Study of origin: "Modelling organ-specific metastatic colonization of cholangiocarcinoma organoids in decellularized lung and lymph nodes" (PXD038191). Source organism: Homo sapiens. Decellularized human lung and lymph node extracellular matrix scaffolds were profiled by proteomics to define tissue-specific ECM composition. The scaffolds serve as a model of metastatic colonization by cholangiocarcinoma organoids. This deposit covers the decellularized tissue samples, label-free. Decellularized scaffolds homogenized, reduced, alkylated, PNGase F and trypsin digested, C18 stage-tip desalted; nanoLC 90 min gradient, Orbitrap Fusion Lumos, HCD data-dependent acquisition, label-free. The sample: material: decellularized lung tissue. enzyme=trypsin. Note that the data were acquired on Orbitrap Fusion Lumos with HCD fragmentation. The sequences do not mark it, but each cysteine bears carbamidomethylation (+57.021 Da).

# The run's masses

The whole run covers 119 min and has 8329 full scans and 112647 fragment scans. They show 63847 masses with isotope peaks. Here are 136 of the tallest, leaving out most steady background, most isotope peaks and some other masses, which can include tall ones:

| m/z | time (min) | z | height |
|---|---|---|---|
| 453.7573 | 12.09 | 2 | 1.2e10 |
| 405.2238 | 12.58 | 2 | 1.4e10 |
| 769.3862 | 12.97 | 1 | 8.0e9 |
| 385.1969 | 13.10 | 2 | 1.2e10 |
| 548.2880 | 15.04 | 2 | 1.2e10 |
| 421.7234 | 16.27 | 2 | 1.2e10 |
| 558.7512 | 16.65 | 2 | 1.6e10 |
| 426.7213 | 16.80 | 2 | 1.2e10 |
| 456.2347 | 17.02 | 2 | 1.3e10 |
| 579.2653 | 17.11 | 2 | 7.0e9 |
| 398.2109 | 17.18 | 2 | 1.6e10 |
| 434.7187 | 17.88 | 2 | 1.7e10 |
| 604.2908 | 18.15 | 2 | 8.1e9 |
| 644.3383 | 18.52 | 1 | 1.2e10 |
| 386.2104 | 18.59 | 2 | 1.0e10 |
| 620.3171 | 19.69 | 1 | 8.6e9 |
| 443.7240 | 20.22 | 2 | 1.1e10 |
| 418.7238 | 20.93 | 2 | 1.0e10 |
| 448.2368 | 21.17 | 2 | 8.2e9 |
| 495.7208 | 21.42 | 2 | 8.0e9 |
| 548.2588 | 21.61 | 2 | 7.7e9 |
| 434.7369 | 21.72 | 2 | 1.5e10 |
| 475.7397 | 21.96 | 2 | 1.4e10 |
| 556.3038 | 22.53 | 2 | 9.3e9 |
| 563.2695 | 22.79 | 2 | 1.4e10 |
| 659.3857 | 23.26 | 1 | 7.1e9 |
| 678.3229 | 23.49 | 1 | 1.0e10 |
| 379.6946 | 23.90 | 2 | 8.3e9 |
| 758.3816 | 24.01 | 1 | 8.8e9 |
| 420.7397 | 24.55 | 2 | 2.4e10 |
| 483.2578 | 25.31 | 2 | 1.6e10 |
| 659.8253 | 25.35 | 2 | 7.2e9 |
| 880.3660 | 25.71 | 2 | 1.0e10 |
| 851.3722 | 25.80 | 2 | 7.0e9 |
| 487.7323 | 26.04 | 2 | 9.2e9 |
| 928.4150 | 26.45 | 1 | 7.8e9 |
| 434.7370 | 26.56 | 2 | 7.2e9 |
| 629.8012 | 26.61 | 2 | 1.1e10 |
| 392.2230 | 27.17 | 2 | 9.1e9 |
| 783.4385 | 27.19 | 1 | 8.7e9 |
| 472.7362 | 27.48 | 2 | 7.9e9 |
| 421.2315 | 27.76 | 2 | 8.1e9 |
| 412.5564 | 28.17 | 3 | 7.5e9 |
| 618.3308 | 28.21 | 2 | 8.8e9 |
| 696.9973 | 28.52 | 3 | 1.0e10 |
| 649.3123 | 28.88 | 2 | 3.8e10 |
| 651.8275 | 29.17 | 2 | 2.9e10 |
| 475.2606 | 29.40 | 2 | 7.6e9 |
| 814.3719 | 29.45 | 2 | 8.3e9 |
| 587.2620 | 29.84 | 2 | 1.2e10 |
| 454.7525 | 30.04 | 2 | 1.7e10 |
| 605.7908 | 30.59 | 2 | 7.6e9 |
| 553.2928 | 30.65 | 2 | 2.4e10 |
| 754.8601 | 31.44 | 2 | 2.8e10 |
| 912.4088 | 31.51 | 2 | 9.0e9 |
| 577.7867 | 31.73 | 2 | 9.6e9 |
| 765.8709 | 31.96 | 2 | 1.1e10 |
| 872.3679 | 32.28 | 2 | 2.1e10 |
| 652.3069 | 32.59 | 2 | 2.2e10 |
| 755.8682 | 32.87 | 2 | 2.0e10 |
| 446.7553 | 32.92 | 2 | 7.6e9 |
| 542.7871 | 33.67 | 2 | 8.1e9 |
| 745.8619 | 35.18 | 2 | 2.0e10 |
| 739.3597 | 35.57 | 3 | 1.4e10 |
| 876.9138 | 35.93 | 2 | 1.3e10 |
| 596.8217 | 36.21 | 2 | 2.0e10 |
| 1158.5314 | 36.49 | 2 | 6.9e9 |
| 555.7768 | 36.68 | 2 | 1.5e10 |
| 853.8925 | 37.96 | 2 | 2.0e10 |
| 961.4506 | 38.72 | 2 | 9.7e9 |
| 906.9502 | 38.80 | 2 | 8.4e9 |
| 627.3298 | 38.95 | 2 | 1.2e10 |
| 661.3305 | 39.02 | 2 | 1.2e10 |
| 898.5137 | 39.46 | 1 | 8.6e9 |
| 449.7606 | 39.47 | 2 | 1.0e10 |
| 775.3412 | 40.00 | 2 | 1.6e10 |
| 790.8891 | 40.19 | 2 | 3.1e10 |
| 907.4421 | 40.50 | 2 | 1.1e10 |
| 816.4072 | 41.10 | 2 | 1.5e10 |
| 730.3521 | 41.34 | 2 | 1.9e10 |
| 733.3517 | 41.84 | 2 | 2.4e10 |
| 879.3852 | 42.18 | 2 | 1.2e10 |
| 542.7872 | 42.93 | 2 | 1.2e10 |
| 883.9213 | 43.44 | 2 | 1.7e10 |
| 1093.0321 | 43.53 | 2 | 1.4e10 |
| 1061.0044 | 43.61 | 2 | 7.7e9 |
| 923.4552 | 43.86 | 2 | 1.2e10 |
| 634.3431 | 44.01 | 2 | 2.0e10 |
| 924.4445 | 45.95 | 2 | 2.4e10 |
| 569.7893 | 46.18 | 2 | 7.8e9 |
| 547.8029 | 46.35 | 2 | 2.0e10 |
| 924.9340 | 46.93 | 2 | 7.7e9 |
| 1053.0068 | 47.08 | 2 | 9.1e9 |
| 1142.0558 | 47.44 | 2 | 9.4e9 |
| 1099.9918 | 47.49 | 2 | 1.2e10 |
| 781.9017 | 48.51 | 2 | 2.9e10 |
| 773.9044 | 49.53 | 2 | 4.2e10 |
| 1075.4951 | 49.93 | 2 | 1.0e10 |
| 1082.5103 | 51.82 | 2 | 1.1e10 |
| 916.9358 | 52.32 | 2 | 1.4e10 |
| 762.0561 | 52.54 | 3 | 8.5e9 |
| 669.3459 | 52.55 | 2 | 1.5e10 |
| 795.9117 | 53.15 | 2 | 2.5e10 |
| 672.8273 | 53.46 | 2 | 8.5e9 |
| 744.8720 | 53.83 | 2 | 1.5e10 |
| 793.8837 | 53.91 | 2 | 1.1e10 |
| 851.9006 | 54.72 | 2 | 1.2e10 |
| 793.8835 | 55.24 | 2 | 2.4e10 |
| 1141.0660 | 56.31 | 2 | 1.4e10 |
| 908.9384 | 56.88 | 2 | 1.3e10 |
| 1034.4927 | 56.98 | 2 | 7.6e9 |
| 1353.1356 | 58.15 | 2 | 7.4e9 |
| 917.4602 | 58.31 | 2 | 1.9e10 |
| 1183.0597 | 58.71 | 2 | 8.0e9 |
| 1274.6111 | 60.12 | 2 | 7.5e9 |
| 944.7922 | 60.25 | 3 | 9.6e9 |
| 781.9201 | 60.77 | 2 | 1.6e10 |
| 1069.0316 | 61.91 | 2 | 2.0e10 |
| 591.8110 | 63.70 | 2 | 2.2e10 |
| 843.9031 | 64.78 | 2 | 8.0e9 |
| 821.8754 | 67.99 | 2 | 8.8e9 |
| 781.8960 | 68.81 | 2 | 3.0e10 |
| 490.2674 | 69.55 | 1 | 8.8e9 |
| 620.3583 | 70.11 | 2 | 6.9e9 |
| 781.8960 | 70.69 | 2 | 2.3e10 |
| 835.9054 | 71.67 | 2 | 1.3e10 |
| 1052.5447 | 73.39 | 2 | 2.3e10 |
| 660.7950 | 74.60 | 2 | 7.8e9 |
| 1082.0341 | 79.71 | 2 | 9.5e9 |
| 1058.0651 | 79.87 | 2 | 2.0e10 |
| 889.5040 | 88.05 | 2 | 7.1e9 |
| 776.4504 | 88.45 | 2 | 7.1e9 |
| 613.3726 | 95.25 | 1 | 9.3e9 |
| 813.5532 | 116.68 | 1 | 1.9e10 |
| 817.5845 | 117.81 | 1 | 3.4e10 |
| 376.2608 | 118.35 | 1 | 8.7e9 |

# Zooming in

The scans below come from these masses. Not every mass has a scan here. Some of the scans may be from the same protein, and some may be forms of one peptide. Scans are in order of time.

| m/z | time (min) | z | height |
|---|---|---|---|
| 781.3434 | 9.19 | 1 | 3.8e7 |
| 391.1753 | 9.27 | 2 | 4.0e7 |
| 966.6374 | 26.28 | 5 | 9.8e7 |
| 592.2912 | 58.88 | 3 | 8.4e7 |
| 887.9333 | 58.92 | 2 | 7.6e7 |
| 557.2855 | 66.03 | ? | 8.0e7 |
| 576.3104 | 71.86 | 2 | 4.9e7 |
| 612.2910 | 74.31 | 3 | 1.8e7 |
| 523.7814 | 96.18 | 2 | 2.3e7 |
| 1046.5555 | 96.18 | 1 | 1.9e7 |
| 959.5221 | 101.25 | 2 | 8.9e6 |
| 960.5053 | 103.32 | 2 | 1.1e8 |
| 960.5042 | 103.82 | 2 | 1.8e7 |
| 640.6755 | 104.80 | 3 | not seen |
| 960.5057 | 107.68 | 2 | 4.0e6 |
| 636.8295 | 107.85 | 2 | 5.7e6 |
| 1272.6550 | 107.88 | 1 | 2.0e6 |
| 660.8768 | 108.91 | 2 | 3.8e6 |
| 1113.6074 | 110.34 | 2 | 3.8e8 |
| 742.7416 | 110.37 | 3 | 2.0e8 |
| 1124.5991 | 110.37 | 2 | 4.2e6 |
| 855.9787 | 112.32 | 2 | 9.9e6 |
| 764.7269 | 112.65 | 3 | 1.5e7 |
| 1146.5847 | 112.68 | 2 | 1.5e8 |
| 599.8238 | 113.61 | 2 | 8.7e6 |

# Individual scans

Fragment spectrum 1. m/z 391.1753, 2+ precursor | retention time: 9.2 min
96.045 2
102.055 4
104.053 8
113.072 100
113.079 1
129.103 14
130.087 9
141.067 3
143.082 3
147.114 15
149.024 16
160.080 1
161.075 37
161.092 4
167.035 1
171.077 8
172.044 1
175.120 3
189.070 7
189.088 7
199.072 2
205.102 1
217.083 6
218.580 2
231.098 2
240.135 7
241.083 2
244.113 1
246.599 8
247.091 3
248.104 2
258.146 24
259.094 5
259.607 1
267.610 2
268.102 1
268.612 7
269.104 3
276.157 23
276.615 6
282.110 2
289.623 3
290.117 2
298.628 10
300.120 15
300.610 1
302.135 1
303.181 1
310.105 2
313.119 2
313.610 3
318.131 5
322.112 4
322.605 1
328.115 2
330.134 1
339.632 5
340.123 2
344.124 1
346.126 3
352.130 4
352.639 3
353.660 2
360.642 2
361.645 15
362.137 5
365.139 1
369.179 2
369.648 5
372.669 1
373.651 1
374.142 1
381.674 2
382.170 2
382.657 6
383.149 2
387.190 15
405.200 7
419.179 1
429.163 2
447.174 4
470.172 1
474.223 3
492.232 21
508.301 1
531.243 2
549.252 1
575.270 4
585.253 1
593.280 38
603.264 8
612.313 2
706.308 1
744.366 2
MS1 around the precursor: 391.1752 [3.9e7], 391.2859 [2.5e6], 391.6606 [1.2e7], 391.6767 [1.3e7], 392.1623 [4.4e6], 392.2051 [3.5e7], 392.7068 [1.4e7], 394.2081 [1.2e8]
Leading candidate: GMTSEEK
ID confidence: 95%
Peak assignments:
102.055 immonium E
104.053 immonium M
129.103 y1-H2O+
130.087 y1-NH3+
147.114 y1+
161.075 a2+
189.070 b2+
258.146 y2-H2O+
276.157 y2+
290.117 b3+
300.120 int. TSE-H2O
318.131 int. TSE
328.115 int. SEE-H2O
346.126 int. SEE
353.660 y6-H2O++
382.170 precursor-H2O++
387.190 y3-H2O+
405.200 y3+
447.174 int. TSEE
474.223 y4-H2O+
492.232 y4+
575.270 y5-H2O+
593.280 y5+
706.308 y6-H2O+

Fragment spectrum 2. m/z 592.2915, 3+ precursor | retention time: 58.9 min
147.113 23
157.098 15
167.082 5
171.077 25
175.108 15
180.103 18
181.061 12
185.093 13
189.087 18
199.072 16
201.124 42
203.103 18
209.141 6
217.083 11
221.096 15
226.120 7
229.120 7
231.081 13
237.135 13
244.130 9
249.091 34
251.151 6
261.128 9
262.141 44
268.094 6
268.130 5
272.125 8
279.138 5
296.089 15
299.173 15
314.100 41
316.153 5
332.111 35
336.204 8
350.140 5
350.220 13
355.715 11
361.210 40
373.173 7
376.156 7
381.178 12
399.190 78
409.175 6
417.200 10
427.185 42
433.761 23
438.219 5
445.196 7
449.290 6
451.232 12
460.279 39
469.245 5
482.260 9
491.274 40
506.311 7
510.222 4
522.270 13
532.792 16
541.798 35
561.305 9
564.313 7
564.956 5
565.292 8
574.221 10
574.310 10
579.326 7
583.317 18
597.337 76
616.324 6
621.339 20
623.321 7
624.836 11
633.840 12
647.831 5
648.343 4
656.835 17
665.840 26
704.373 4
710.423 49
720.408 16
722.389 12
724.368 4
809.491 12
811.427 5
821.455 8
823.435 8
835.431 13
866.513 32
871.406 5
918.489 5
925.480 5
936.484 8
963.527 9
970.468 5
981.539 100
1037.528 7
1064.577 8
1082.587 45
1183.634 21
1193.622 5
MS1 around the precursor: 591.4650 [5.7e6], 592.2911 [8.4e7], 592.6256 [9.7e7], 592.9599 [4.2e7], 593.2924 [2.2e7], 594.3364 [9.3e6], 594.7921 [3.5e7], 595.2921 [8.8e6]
Leading candidate: ESDIM(ox)TTN(deam)GVIHVVDK
ID confidence: 99%
Peak assignments:
147.113 y1+
157.098 int. GV
175.108 int. TT-CO
185.093 int. TT-H2O
189.087 a2+
199.072 b2-H2O+
201.124 int. DI-CO
203.103 int. TT
209.141 int. HV-CO
217.083 b2+
221.096 int. M(ox)T-CO
229.120 int. DI
231.081 int. M(ox)T-H2O
237.135 int. HV
244.130 y2-H2O+
249.091 int. M(ox)T
251.151 int. IH
261.128 int. IM(ox)
262.141 y2+
272.125 int. N(deam)GV
299.173 y5++
314.100 b3-H2O+
316.153 int. SDI
332.111 b3+
336.204 int. HVV
350.140 int. M(ox)TT
350.220 int. VIH
355.715 y6++
361.210 y3+
373.173 int. TN(deam)GV
376.156 int. DIM(ox)
417.200 a4+
427.185 b4-H2O+
433.761 y8++
445.196 b4+
449.290 int. VIHV
451.232 int. HVVD
460.279 y4+
491.274 y9++
532.792 y10-H2O++
541.798 y10++
574.221 b5-H2O+
579.326 y5-H2O+
583.317 y11-H2O++
597.337 y5+
633.840 y12-CH4SO++
656.835 y12-H2O++
665.840 y12++
710.423 y6+
722.389 y13++
809.491 y7+
866.513 y8+
963.527 y9-H2O+
981.539 y9+
1064.577 y10-H2O+
1082.587 y10+
1183.634 y11+

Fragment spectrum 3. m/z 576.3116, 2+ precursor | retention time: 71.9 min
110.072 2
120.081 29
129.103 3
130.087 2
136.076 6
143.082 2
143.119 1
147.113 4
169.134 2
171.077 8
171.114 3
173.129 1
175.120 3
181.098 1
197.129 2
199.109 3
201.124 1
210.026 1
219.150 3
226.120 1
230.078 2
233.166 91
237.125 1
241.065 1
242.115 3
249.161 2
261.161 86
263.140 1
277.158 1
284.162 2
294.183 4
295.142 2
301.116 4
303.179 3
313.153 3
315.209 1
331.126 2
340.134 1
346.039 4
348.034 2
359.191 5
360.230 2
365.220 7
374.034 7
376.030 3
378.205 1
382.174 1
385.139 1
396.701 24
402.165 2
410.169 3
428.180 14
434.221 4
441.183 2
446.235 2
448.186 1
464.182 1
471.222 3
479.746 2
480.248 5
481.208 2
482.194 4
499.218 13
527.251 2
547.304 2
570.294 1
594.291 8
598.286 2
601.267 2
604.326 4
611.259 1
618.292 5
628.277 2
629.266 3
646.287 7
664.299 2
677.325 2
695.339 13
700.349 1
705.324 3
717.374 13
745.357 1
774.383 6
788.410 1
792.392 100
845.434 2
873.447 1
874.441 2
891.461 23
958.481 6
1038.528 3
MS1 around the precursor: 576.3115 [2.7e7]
Leading candidate: LFVPTNDAFK
ID confidence: 99%
Peak assignments:
120.081 immonium F
129.103 y1-H2O+
130.087 y1-NH3+
147.113 y1+
169.134 int. VP-CO
171.114 int. PT-CO
181.098 int. PT-H2O
197.129 int. VP
199.109 int. PT
230.078 int. ND
233.166 a2+
261.161 b2+
277.158 y2-NH3+
294.183 y2+
295.142 int. PTN-H2O
301.116 int. NDA
313.153 int. PTN
331.126 int. TND
360.230 b3+
365.220 y3+
396.701 y7++
402.165 int. TNDA
428.180 int. PTND
446.235 y8++
448.186 int. NDAF
480.248 y4+
499.218 int. PTNDA
594.291 y5+
646.287 int. PTNDAF
677.325 y6-H2O+
695.339 y6+
774.383 y7-H2O+
792.392 y7+
873.447 y8-H2O+
874.441 y8-NH3+
891.461 y8+
1038.528 y9+

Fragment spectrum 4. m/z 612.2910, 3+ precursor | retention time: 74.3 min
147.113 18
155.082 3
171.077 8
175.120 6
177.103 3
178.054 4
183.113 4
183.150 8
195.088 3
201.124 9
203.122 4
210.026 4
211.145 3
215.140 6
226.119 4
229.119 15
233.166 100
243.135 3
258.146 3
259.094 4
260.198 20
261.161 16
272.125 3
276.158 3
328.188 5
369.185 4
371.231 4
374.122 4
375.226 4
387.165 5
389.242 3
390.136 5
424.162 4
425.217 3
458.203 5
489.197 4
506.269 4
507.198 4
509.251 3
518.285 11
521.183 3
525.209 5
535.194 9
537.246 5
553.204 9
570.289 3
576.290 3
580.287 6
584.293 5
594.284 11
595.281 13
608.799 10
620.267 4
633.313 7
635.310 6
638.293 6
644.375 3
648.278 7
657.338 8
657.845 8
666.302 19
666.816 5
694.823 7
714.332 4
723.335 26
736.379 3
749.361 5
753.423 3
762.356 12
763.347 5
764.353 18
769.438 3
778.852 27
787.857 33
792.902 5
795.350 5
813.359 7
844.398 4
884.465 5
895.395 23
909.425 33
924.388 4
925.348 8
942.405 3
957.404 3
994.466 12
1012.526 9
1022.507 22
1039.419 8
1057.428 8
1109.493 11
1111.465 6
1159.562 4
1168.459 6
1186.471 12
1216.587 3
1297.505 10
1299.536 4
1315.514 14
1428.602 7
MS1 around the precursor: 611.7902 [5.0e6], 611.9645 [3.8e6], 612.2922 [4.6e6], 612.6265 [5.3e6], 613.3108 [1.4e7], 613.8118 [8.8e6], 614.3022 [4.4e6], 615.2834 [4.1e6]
Leading candidate: FIEGGDGHLFEDEEIK
ID confidence: 99%
Peak assignments:
147.113 y1+
195.088 int. GH
215.140 int. IE-CO
233.166 a2+
243.135 int. IE
259.094 int. EE
260.198 y2+
261.161 b2+
371.231 y3-H2O+
374.122 int. EDE
389.242 y3+
518.285 y4+
580.287 y9++
608.799 y10++
633.313 y5+
694.823 y12++
714.332 y13-H2O++
723.335 y13++
762.356 y6+
778.852 y14-H2O++
787.857 y14++
795.350 b8-H2O+
813.359 b8+
844.398 y15++
909.425 y7+
1022.507 y8+
1159.562 y9+
1216.587 y10+
1428.602 b13-H2O+

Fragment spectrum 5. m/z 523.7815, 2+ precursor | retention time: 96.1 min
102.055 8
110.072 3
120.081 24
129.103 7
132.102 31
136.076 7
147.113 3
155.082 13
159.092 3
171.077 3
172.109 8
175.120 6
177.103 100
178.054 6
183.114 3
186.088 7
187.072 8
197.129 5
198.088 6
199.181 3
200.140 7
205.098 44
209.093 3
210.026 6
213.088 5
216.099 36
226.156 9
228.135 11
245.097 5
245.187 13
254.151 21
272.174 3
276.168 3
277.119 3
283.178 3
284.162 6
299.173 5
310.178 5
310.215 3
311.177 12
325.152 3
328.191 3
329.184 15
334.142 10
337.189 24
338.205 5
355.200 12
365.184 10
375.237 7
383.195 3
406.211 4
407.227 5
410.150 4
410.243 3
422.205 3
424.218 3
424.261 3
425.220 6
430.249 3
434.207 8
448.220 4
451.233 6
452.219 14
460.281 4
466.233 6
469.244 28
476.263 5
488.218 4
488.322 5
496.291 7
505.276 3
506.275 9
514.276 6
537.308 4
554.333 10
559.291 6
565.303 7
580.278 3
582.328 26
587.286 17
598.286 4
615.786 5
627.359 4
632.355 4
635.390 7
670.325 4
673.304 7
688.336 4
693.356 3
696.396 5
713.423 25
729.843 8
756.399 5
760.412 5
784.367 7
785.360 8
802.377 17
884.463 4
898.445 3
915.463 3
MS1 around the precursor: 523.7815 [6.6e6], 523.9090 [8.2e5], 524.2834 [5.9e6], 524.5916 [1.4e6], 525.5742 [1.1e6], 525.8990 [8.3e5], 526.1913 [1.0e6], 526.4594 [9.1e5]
Leading candidate: GFEPGVTNIL
ID confidence: 99%
Peak assignments:
102.055 immonium E
120.081 immonium F
132.102 y1+
177.103 a2+
205.098 b2+
245.187 y2+
254.151 int. PGV
329.184 int. TNI
334.142 b3+
355.200 int. PGVT
383.195 int. EPGV
460.281 y4+
469.244 int. PGVTN
488.218 b5+
559.291 a6+
582.328 int. PGVTNI
587.286 b6+
670.325 b7-H2O+
688.336 b7+
696.396 y7-NH3+
713.423 y7+
784.367 b8-H2O+
802.377 b8+
898.445 b9-NH3+
915.463 b9+

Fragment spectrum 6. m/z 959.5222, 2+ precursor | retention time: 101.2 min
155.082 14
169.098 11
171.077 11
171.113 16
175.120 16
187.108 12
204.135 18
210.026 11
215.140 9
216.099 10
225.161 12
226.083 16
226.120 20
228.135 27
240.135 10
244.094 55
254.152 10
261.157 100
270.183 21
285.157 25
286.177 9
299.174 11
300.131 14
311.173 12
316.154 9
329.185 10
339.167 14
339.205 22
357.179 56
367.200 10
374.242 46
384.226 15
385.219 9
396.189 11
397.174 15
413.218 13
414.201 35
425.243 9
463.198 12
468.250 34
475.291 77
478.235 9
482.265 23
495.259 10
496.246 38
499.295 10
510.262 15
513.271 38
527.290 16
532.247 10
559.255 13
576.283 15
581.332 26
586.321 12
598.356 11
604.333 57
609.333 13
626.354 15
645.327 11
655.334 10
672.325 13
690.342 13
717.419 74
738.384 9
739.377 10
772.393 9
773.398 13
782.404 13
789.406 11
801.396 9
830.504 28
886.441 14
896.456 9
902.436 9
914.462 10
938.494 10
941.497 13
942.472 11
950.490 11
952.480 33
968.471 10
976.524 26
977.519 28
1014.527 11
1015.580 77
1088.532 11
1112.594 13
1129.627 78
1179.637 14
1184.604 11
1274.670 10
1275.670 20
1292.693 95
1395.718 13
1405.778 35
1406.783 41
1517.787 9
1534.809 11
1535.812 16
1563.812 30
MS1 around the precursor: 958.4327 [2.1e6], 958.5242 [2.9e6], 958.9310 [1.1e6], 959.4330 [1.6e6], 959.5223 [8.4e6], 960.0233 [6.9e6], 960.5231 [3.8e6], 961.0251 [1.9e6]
Leading candidate: VGLNELYNGQILETIGGK
ID confidence: 99%
Peak assignments:
171.113 int. GL
187.108 y2-NH3+
204.135 y2+
215.140 int. TI
216.099 int. NE-CO
226.083 int. NE-H2O
228.135 int. LN
244.094 int. NE
261.157 y3+
270.183 b3+
285.157 int. GLN
299.174 int. GQI
300.131 int. NGQ
329.185 int. TIGG
339.167 int. LNE-H2O
357.179 int. LNE
367.200 b4-NH3+
374.242 y4+
384.226 b4+
413.218 int. NGQI
414.201 int. GLNE
463.198 int. YNGQ
475.291 y5+
495.259 b5-H2O+
496.246 b5-NH3+
499.295 y10-H2O++
513.271 b5+
586.321 y6-H2O+
598.356 a6+
604.333 y6+
609.333 b6-NH3+
626.354 b6+
717.419 y7+
772.393 b7-NH3+
830.504 y8+
886.441 b8-NH3+
942.472 b9-H2O+
1015.580 y10+
1088.532 b10+
1112.594 y11-NH3+
1129.627 y11+
1184.604 b11-NH3+
1274.670 y12-H2O+
1275.670 y12-NH3+
1292.693 y12+
1405.778 y13+
1406.783 y13+ iso1
1517.787 y14-NH3+
1534.809 y14+
1535.812 y14+ iso1

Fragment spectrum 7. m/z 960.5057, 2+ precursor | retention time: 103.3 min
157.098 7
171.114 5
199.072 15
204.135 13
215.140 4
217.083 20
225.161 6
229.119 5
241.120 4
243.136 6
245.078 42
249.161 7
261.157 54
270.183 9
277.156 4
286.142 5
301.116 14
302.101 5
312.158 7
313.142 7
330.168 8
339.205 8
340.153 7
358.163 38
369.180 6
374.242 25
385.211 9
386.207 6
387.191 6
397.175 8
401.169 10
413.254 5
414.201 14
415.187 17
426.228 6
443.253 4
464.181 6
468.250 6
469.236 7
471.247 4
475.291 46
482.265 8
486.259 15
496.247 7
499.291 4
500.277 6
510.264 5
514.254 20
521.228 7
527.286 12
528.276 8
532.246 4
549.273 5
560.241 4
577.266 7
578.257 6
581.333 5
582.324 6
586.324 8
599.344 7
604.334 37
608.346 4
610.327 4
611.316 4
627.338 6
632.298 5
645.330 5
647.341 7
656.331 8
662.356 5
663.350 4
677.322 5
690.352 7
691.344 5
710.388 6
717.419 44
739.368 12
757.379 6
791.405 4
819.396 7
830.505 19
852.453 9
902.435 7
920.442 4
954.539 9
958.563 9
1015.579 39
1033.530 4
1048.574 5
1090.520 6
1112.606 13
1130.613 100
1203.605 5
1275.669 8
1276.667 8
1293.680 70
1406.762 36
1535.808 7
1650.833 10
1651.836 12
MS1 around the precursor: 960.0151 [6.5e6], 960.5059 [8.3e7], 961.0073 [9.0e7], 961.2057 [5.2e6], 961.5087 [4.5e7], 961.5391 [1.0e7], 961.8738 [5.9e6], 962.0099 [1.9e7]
Against scan 6, this peptide measures about 1.97 Da heavier. Recurring here: scan 6's y2+, y3+, y4+, y5+, y6+, y7+, y8+ and y10+. Moved by the same mass: scan 6's b10+ to 1090.520.
Leading candidate: VGLN(deam)ELYN(deam)GQILETIGGK
ID confidence: 99%
Peak assignments:
157.098 b2+
171.114 int. GL
204.135 y2+
215.140 int. TI
217.083 int. N(deam)E-CO
229.119 int. LN(deam)
243.136 int. EL
245.078 int. N(deam)E
249.161 int. LY-CO
261.157 y3+
270.183 b3+
277.156 int. LY
286.142 int. GLN(deam)
301.116 int. N(deam)GQ
340.153 int. LN(deam)E-H2O
358.163 int. LN(deam)E
374.242 y4+
385.211 b4+
414.201 int. N(deam)GQI
415.187 int. GLN(deam)E
464.181 int. YN(deam)GQ
471.247 int. LN(deam)EL
475.291 y5+
486.259 a5+
496.247 b5-H2O+
499.291 y10-H2O++
514.254 b5+
521.228 int. N(deam)ELY
586.324 y6-H2O+
599.344 a6+
604.334 y6+
627.338 b6+
647.341 y12++
717.419 y7+
830.505 y8+
958.563 y9+
1015.579 y10+
1090.520 b10+
1112.606 y11-H2O+
1130.613 y11+
1203.605 b11+
1275.669 y12-H2O+
1276.667 y12-H2O+ iso1
1293.680 y12+
1406.762 y13+
1535.808 y14+
1650.833 y15+
1651.836 y15+ iso1

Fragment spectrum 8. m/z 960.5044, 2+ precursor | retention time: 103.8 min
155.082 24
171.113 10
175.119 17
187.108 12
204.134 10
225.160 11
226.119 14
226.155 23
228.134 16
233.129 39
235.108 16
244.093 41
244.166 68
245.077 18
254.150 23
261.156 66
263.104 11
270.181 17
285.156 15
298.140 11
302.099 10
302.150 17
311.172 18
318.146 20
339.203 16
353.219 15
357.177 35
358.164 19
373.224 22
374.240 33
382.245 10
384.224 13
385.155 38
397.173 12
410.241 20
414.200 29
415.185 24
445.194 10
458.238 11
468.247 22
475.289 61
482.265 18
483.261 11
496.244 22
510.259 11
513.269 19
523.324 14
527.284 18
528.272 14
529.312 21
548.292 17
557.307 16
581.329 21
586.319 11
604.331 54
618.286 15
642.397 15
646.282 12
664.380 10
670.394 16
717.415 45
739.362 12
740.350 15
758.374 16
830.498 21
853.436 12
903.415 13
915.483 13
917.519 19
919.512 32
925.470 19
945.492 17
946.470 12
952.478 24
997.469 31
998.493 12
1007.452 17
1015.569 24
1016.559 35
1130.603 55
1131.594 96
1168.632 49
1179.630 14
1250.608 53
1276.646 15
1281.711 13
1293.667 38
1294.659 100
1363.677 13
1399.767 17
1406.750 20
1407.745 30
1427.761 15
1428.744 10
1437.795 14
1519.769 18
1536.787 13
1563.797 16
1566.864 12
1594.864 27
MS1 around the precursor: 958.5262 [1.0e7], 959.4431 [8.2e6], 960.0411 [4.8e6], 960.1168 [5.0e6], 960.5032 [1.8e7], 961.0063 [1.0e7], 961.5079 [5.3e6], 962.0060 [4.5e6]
The same precursor as scan 7. A modification may sit on another residue here, which would move the fragments between the two sites. Shared peaks include scan 7's b3+, y2+, y3+, y4+, y5+, y6+, y7+ and y8+.
Leading candidate: VGLNELYN(deam)GQ(deam)ILETIGGK
ID confidence: 95%
Peak assignments:
187.108 y2-NH3+
204.134 y2+
228.134 int. IGG
261.156 y3+
270.181 b3+
285.156 int. GLN
302.099 int. N(deam)GQ(deam)
357.177 int. LNE
374.240 y4+
384.224 b4+
414.200 int. GLNE
415.185 int. N(deam)GQ(deam)I
475.289 y5+
496.244 b5-NH3+
513.269 b5+
586.319 y6-H2O+
604.331 y6+
717.415 y7+
830.498 y8+
1016.559 y10+
1131.594 y11+
1276.646 y12-H2O+
1294.659 y12+
1407.745 y13+
1519.769 y14-NH3+
1536.787 y14+

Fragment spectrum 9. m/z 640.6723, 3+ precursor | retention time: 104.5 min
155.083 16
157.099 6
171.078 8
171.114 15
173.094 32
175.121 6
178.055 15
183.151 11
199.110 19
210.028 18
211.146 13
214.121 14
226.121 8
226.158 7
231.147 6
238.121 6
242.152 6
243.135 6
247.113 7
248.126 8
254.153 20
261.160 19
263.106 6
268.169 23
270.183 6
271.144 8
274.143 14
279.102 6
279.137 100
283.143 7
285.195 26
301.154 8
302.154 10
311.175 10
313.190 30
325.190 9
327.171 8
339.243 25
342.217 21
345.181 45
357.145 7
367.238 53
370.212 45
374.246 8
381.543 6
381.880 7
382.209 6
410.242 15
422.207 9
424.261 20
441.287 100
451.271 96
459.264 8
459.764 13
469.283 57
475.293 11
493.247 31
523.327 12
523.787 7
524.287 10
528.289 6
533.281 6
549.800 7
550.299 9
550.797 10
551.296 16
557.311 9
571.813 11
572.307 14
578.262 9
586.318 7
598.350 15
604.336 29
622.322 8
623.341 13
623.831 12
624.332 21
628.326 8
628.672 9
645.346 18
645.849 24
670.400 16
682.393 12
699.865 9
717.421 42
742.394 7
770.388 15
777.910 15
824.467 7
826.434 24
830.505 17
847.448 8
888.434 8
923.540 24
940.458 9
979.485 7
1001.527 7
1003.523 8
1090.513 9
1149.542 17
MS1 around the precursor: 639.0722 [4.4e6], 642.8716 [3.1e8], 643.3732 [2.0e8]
Same neutral mass as scan 8, in a different charge state. A modification may sit on another residue here, which would move the fragments between the two sites. The peaks in common include scan 8's b3+, y3+, y4+, y5+, y6+, y7+ and y8+.
Leading candidate: VGLN(deam)ELYN(deam)GQILETIGGK
ID confidence: 70%
Other contenders: VGLNELYN(deam)GQ(deam)ILETIGGK (prob. 15%); another sequence or form (prob. 15%)
Peak assignments for the first candidate:
157.099 b2+
261.160 y3+
270.183 b3+
374.246 y4+
475.293 y5+
586.318 y6-H2O+
604.336 y6+
717.421 y7+
830.505 y8+
1090.513 b10+

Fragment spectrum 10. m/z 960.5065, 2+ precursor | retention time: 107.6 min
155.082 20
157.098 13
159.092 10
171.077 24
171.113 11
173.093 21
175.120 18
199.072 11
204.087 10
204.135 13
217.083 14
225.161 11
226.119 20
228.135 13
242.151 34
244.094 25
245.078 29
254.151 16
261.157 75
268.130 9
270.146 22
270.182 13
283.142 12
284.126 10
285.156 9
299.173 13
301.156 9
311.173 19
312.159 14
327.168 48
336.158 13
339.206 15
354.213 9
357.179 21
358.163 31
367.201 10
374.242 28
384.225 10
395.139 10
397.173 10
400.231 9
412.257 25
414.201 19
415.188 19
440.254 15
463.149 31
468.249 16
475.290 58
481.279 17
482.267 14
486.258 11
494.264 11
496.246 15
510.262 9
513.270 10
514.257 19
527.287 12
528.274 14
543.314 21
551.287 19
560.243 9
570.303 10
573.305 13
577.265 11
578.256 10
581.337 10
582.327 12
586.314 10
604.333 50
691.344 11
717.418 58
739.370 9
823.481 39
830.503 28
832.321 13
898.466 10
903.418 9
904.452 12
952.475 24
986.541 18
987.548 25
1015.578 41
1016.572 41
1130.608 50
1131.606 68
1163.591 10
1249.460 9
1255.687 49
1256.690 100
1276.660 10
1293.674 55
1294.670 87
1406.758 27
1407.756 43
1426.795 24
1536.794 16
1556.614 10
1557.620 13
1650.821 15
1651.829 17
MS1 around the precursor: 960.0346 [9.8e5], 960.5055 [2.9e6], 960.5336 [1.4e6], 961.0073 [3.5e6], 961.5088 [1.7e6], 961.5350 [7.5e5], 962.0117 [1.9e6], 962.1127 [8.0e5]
The same precursor as scan 7, but 4 min later. A modification may sit on another residue here, which would move the fragments between the two sites. Shared peaks include scan 7's y2+, y3+, y4+, y5+, y6+, y7+, y8+ and y15+.
Leading candidate: VGLNELYN(deam)GQ(deam)ILETIGGK
ID confidence: 75%
Other contenders: VGLN(deam)ELYN(deam)GQILETIGGK (prob. 5%); another sequence or form (prob. 20%)
Peak assignments for the first candidate:
157.098 b2+
204.135 y2+
228.135 int. IGG
261.157 y3+
270.182 b3+
285.156 int. GLN
357.179 int. LNE
367.201 b4-NH3+
374.242 y4+
384.225 b4+
414.201 int. GLNE
475.290 y5+
496.246 b5-NH3+
513.270 b5+
586.314 y6-H2O+
604.333 y6+
717.418 y7+
830.503 y8+
904.452 b8+
1016.572 y10+
1131.606 y11+
1276.660 y12-H2O+
1294.670 y12+
1407.756 y13+
1536.794 y14+
1650.821 y15+
1651.829 y15+ iso1

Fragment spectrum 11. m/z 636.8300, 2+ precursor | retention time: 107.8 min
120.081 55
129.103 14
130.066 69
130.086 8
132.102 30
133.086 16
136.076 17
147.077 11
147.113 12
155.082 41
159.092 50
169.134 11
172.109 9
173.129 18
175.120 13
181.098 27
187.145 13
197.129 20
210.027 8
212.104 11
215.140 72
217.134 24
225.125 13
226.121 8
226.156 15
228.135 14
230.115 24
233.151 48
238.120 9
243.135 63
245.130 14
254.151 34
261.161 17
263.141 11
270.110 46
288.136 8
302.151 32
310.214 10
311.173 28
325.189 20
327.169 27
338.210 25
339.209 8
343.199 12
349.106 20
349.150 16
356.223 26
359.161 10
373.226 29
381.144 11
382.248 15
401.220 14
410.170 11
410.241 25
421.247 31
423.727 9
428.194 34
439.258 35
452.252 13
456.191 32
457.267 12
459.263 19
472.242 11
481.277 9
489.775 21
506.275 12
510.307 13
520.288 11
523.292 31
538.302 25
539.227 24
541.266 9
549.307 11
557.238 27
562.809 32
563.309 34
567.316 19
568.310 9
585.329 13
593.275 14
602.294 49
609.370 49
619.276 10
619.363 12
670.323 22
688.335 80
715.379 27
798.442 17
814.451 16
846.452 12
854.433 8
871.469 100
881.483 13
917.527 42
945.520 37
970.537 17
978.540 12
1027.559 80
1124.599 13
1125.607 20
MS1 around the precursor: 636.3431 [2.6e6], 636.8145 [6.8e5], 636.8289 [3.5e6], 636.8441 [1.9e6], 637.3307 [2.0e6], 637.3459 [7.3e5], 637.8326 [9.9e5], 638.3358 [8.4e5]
Leading candidate: ELLTQPGDWTL
ID confidence: 99%
Peak assignments:
132.102 y1+
159.092 immonium W
215.140 a2+
225.125 b2-H2O+
233.151 y2+
243.135 b2+
270.110 int. PGD
325.189 int. LTQ-H2O
327.169 int. TQP
338.210 b3-H2O+
343.199 int. LTQ
356.223 b3+
401.220 y3-H2O+
439.258 b4-H2O+
456.191 int. PGDW
457.267 b4+
557.238 int. PGDWT
567.316 b5-H2O+
585.329 b5+
670.323 y6-H2O+
688.335 y6+
854.433 b8+
1125.607 y10-H2O+

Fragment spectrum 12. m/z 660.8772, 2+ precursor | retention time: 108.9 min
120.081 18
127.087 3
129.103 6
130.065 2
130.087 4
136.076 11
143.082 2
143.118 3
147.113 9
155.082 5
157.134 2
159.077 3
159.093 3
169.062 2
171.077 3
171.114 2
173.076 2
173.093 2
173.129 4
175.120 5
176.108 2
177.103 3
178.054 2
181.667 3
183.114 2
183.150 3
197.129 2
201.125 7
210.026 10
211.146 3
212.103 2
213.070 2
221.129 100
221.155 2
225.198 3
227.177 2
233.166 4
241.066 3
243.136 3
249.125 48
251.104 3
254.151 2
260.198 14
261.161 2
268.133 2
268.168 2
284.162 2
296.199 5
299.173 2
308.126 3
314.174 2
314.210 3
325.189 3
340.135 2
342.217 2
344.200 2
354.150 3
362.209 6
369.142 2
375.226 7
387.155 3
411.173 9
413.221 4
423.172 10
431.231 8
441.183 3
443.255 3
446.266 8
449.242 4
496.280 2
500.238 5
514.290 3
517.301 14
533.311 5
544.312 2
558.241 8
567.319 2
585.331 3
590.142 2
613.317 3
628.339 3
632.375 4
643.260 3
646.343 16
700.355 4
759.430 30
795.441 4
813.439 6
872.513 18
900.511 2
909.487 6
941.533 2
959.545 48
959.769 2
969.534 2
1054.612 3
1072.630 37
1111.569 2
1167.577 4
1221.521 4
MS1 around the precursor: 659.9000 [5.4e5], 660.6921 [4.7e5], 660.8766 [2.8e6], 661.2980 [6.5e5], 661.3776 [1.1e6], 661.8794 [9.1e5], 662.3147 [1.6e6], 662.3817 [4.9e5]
Leading candidate: TFLSLLEAADLK
ID confidence: 99%
Peak assignments:
120.081 immonium F
129.103 y1-H2O+
130.087 y1-NH3+
143.082 int. AA
147.113 y1+
173.129 int. LS-CO
183.114 int. LS-H2O
201.125 int. LS
221.129 a2+
227.177 int. LL
233.166 int. FL-CO
243.136 int. LE
249.125 b2+
260.198 y2+
261.161 int. FL
296.199 int. LSL-H2O
314.174 int. LEA
314.210 int. LSL
344.200 b3-H2O+
362.209 b3+
375.226 y3+
387.155 int. EAAD
431.231 b4-H2O+
443.255 int. SLLE
446.266 y4+
449.242 b4+
517.301 y5+
544.312 b5-H2O+
628.339 y6-H2O+
646.343 y6+
759.430 y7+
872.513 y8+
941.533 y9-H2O+
959.545 y9+
1054.612 y10-H2O+
1072.630 y10+

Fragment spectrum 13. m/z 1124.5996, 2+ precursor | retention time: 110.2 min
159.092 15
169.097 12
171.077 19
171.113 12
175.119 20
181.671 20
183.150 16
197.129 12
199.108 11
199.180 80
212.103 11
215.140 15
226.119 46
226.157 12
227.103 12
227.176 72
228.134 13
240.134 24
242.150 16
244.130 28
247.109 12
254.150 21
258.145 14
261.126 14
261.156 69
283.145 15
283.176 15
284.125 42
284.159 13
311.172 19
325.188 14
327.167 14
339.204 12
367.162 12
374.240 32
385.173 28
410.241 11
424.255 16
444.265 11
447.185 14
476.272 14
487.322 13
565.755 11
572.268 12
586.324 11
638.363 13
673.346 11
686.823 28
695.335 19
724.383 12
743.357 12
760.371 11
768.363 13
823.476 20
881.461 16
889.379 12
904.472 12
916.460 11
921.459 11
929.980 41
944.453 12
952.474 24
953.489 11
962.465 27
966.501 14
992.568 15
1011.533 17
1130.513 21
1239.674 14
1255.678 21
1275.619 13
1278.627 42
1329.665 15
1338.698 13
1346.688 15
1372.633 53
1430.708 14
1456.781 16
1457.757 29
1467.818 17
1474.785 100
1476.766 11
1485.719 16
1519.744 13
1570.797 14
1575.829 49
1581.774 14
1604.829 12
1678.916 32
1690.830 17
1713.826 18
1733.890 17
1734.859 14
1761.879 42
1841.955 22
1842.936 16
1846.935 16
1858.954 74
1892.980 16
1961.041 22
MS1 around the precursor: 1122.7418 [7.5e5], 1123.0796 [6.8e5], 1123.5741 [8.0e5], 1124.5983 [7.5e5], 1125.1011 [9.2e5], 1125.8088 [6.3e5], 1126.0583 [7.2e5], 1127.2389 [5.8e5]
Leading candidate: LLYPADTPVGNDQLLEILNK plus a sodium ion in place of a proton (+21.982 Da), site not determined
ID confidence: 90%
Peak assignments:
199.180 a2+
227.176 b2+
244.130 y2-NH3+
254.150 int. PVG
261.156 y2+
284.125 int. PAD
374.240 y3+
385.173 int. PADT
447.185 int. YPAD
487.322 y4+
673.346 b6+
881.461 y16++
921.459 y17-NH3++
929.980 y17++
992.568 y8+
1456.781 y13-H2O+
1457.757 y13-NH3+
1474.785 y13+
1575.829 y14+
1761.879 b16+
1841.955 y17-NH3+
1858.954 y17+

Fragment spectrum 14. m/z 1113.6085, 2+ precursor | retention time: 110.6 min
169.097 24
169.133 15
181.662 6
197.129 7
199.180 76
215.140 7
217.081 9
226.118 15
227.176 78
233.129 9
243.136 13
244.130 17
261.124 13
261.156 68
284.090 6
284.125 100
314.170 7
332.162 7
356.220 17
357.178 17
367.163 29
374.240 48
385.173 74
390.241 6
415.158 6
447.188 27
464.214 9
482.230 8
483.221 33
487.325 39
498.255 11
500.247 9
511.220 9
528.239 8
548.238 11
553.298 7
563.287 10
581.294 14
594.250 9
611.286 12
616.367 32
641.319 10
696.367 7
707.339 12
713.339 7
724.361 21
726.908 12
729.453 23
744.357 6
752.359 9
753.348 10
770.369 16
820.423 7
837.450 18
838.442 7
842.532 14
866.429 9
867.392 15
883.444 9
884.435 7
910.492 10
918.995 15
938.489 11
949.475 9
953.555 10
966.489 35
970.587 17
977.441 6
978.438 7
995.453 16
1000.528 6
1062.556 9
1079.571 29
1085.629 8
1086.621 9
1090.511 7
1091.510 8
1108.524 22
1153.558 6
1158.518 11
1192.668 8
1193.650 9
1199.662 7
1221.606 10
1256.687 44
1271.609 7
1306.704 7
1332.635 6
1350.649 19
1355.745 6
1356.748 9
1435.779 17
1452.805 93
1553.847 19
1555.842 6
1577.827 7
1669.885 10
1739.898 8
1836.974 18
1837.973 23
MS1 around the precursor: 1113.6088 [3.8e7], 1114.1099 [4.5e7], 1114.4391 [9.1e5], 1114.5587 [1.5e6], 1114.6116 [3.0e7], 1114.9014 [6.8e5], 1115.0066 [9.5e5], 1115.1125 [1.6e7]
Against scan 13, the neutral mass is about 21.98 Da lighter. Recurring here: scan 13's b2+, y2+, y3+ and y4+. Moved by the same mass: scan 13's b16+ to 1739.898, y8+ to 970.587, y13+ to 1452.805, y14+ to 1553.847, y17+ to 1836.974.
Leading candidate: LLYPADTPVGNDQLLEILNK
ID confidence: 99%
Peak assignments:
169.097 int. PA
169.133 int. PV-CO
197.129 int. PV
199.180 a2+
215.140 int. LE-CO
217.081 int. DT
227.176 b2+
233.129 int. YP-CO
243.136 int. LE
244.130 y2-NH3+
261.124 int. YP
261.156 y2+
284.125 int. PAD
332.162 int. YPA
356.220 int. LLE
357.178 int. DQL
374.240 y3+
385.173 int. PADT
390.241 b3+
415.158 int. GNDQ
447.188 int. YPAD
483.221 int. PVGND
487.325 y4+
581.294 int. PADTPV
616.367 y5+
726.908 y13++
729.453 y6+
842.532 y7+
918.995 y17++
953.555 y8-NH3+
970.587 y8+
1000.528 y18++
1085.629 y9+
1199.662 y10+
1256.687 y11+
1355.745 y12+
1356.748 y12+ iso1
1435.779 y13-NH3+
1452.805 y13+
1553.847 y14+
1739.898 b16+
1836.974 y17+
1837.973 y17+ iso1

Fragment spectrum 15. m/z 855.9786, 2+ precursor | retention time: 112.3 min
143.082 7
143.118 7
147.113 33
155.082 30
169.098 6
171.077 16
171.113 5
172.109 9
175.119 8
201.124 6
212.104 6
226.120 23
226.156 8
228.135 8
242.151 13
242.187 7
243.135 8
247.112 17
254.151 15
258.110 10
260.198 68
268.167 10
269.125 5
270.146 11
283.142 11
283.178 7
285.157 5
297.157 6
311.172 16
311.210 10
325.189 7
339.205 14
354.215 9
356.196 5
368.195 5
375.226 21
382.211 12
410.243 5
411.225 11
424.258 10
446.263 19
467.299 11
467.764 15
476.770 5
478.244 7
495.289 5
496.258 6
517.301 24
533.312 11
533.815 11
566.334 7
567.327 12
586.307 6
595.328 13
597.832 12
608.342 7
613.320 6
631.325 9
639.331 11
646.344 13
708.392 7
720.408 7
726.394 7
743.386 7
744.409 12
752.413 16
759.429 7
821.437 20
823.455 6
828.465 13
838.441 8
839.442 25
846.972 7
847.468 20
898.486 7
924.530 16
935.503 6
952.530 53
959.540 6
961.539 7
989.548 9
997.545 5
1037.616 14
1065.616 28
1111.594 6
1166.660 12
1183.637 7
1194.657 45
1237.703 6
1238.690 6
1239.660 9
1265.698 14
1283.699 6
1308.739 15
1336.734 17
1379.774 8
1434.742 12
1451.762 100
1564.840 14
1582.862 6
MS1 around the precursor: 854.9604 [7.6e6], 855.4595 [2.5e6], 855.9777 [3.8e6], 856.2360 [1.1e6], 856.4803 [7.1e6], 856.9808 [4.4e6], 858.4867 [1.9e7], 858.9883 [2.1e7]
Against scan 12, the neutral mass is about 390.20 Da heavier. Recurring here: scan 12's y1+, y2+, y3+, y4+, y5+, y6+, y7+ and y9+. Shifted by that mass: scan 12's b2+ to 639.331 (b5+ here), b3+ to 752.413 (b6+ here), b4+ to 839.442 (b7+ here).
Leading candidate: RFSTFLSLLEAADLK
ID confidence: 99%
Peak assignments:
143.082 int. AA
147.113 y1+
201.124 int. LS
242.187 y2-H2O+
243.135 int. LE
258.110 int. AAD
260.198 y2+
375.226 y3+
411.225 b7-H2O++
446.263 y4+
467.764 b8-H2O++
476.770 b8++
517.301 y5+
533.312 b9++
533.815 b9++ iso1
597.832 b10++
639.331 b5+
646.344 y6+
752.413 b6+
759.429 y7+
821.437 b7-H2O+
839.442 b7+
846.972 precursor-H2O++
847.468 precursor-NH3++
924.530 a8+
935.503 b8-NH3+
952.530 b8+
959.540 y9+
1037.616 a9+
1065.616 b9+
1166.660 a10+
1194.657 b10+
1237.703 a11+
1265.698 b11+
1308.739 a12+
1336.734 b12+
1434.742 b13-NH3+
1451.762 b13+
1564.840 b14+

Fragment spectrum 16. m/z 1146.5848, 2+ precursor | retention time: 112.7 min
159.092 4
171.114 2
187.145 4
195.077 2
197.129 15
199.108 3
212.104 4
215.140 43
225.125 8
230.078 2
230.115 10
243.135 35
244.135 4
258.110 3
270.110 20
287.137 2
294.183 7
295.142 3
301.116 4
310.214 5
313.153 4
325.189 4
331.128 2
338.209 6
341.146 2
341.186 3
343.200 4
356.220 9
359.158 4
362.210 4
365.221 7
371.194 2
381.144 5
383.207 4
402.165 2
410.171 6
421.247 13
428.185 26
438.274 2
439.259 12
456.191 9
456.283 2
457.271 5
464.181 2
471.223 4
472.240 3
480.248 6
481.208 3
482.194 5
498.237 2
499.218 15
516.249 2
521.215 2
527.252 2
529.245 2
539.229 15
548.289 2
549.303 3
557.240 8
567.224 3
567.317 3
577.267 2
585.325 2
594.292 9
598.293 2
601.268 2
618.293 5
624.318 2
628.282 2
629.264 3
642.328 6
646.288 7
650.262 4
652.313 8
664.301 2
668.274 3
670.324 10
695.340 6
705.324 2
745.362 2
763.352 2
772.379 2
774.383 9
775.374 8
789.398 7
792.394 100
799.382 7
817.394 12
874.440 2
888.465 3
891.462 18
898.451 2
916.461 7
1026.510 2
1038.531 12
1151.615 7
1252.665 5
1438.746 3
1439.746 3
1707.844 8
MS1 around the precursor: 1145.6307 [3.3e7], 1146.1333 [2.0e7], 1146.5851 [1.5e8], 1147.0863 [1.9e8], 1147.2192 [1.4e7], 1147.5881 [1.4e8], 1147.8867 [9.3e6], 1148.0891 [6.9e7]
Against scan 11, this peptide measures about 1019.51 Da heavier. Shared peaks include that scan's b2+, b3+, b4+ and b5+. Shifted by that mass: scan 11's y1+ to 1151.615 (y10+ here), y2+ to 1252.665 (y11+ here), y6+ to 1707.844 (y15+ here).
Leading candidate: ELLTQPGDWTLFVPTNDAFK
ID confidence: 99%
Peak assignments:
159.092 immonium W
171.114 int. PT-CO
197.129 int. VP
199.108 int. PT
212.104 int. TQ-H2O
215.140 a2+
225.125 b2-H2O+
230.078 int. ND
230.115 int. TQ
243.135 b2+
270.110 int. PGD
294.183 y2+
295.142 int. PTN-H2O
301.116 int. NDA
313.153 int. PTN
325.189 int. LTQ-H2O
331.128 int. TND
338.209 b3-H2O+
343.200 int. LTQ
356.220 b3+
362.210 int. TLF
365.221 y3+
402.165 int. TNDA
439.259 b4-H2O+
456.191 int. PGDW
456.283 int. LLTQ
457.271 b4+
480.248 y4+
499.218 int. PTNDA
516.249 int. DWTL
548.289 int. WTLF
557.240 int. PGDWT
567.317 b5-H2O+
577.267 y5-NH3+
585.325 b5+
594.292 y5+
646.288 int. PTNDAF
670.324 int. PGDWTL
695.340 y6+
774.383 y7-H2O+
775.374 y7-NH3+
792.394 y7+
874.440 y8-NH3+
891.462 y8+
1038.531 y9+
1151.615 y10+
1252.665 y11+
1438.746 y12+
1439.746 y12+ iso1
1707.844 y15+

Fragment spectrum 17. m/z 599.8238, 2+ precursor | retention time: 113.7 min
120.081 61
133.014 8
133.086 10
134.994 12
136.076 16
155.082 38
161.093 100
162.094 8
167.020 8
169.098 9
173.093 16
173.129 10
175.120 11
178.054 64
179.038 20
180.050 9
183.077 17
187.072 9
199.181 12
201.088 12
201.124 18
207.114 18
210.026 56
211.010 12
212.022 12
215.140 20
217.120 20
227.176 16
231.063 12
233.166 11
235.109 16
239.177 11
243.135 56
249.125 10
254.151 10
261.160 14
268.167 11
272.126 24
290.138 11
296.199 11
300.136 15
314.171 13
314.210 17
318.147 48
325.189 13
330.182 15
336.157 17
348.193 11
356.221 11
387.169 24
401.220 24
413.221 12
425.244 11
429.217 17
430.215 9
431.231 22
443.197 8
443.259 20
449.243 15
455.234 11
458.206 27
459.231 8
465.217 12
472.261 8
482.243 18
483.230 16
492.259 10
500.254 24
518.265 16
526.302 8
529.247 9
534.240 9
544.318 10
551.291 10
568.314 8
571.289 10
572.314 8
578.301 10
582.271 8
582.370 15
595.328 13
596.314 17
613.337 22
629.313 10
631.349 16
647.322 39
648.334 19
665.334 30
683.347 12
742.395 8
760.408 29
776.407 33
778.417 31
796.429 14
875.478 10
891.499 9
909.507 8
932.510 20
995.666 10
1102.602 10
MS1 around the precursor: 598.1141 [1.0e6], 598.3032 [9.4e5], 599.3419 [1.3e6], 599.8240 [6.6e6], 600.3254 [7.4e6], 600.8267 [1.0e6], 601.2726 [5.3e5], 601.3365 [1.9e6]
Leading candidate: FSTFLSLLEAA
ID confidence: 99%
Peak assignments:
120.081 immonium F
161.093 y2+
207.114 a2+
235.109 b2+
272.126 y3-H2O+
290.138 y3+
296.199 int. LSL-H2O
314.171 int. LEA
314.210 int. LSL
318.147 b3-H2O+
330.182 int. FLS-H2O
336.157 b3+
348.193 int. FLS
356.221 int. LLE
449.243 int. STFL
455.234 a4+
465.217 b4-H2O+
483.230 b4+
568.314 a5+
578.301 b5-H2O+
596.314 b5+
665.334 b6-H2O+
683.347 b6+
778.417 b7-H2O+
796.429 b7+
891.499 b8-H2O+
909.507 b8+

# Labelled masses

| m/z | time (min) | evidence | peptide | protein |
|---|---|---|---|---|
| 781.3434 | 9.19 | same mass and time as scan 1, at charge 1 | GMTSEEK | POSTN |
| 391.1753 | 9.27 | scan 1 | GMTSEEK | POSTN |
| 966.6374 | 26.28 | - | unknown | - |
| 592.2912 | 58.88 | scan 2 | ESDIM(ox)TTN(deam)GVIHVVDK | POSTN |
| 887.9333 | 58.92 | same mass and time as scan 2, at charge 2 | ESDIM(ox)TTN(deam)GVIHVVDK | POSTN |
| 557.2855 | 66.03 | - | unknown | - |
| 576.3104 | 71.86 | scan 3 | LFVPTNDAFK | POSTN |
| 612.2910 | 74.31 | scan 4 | FIEGGDGHLFEDEEIK | POSTN |
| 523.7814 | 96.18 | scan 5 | GFEPGVTNIL | POSTN |
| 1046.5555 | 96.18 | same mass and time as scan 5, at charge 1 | GFEPGVTNIL | POSTN |
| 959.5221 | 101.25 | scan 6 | VGLNELYNGQILETIGGK | POSTN |
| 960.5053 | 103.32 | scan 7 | VGLN(deam)ELYN(deam)GQILETIGGK | POSTN |
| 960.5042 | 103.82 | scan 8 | VGLNELYN(deam)GQ(deam)ILETIGGK | POSTN |
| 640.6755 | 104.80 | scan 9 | VGLN(deam)ELYN(deam)GQILETIGGK (site uncertain) | POSTN |
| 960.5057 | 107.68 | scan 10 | VGLNELYN(deam)GQ(deam)ILETIGGK (site uncertain) | POSTN |
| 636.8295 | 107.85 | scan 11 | ELLTQPGDWTL | POSTN |
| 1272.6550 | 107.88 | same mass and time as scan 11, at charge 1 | ELLTQPGDWTL | POSTN |
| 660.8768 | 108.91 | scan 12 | TFLSLLEAADLK | POSTN |
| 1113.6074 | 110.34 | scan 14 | LLYPADTPVGNDQLLEILNK | POSTN |
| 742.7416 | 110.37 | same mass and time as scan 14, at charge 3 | LLYPADTPVGNDQLLEILNK | POSTN |
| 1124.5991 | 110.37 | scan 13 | LLYPADTPVGNDQLLEILNK plus a sodium ion in place of a proton (+21.982 Da), site not determined | POSTN |
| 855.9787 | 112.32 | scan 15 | RFSTFLSLLEAADLK | POSTN |
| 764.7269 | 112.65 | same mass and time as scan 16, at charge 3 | ELLTQPGDWTLFVPTNDAFK | POSTN |
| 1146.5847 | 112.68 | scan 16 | ELLTQPGDWTLFVPTNDAFK | POSTN |
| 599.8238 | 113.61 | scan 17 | FSTFLSLLEAA | POSTN |

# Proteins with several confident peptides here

- Scans 1, 2, 3, 4, 5, 6, 7, 8, 9, 10, 11, 12, 13, 14, 15, 16 and 17: 12 peptides of Periostin (POSTN, Q15063). These scans cover residues 438-455, 508-549, 576-585, 611-646 and 790-805 of its 836 residues.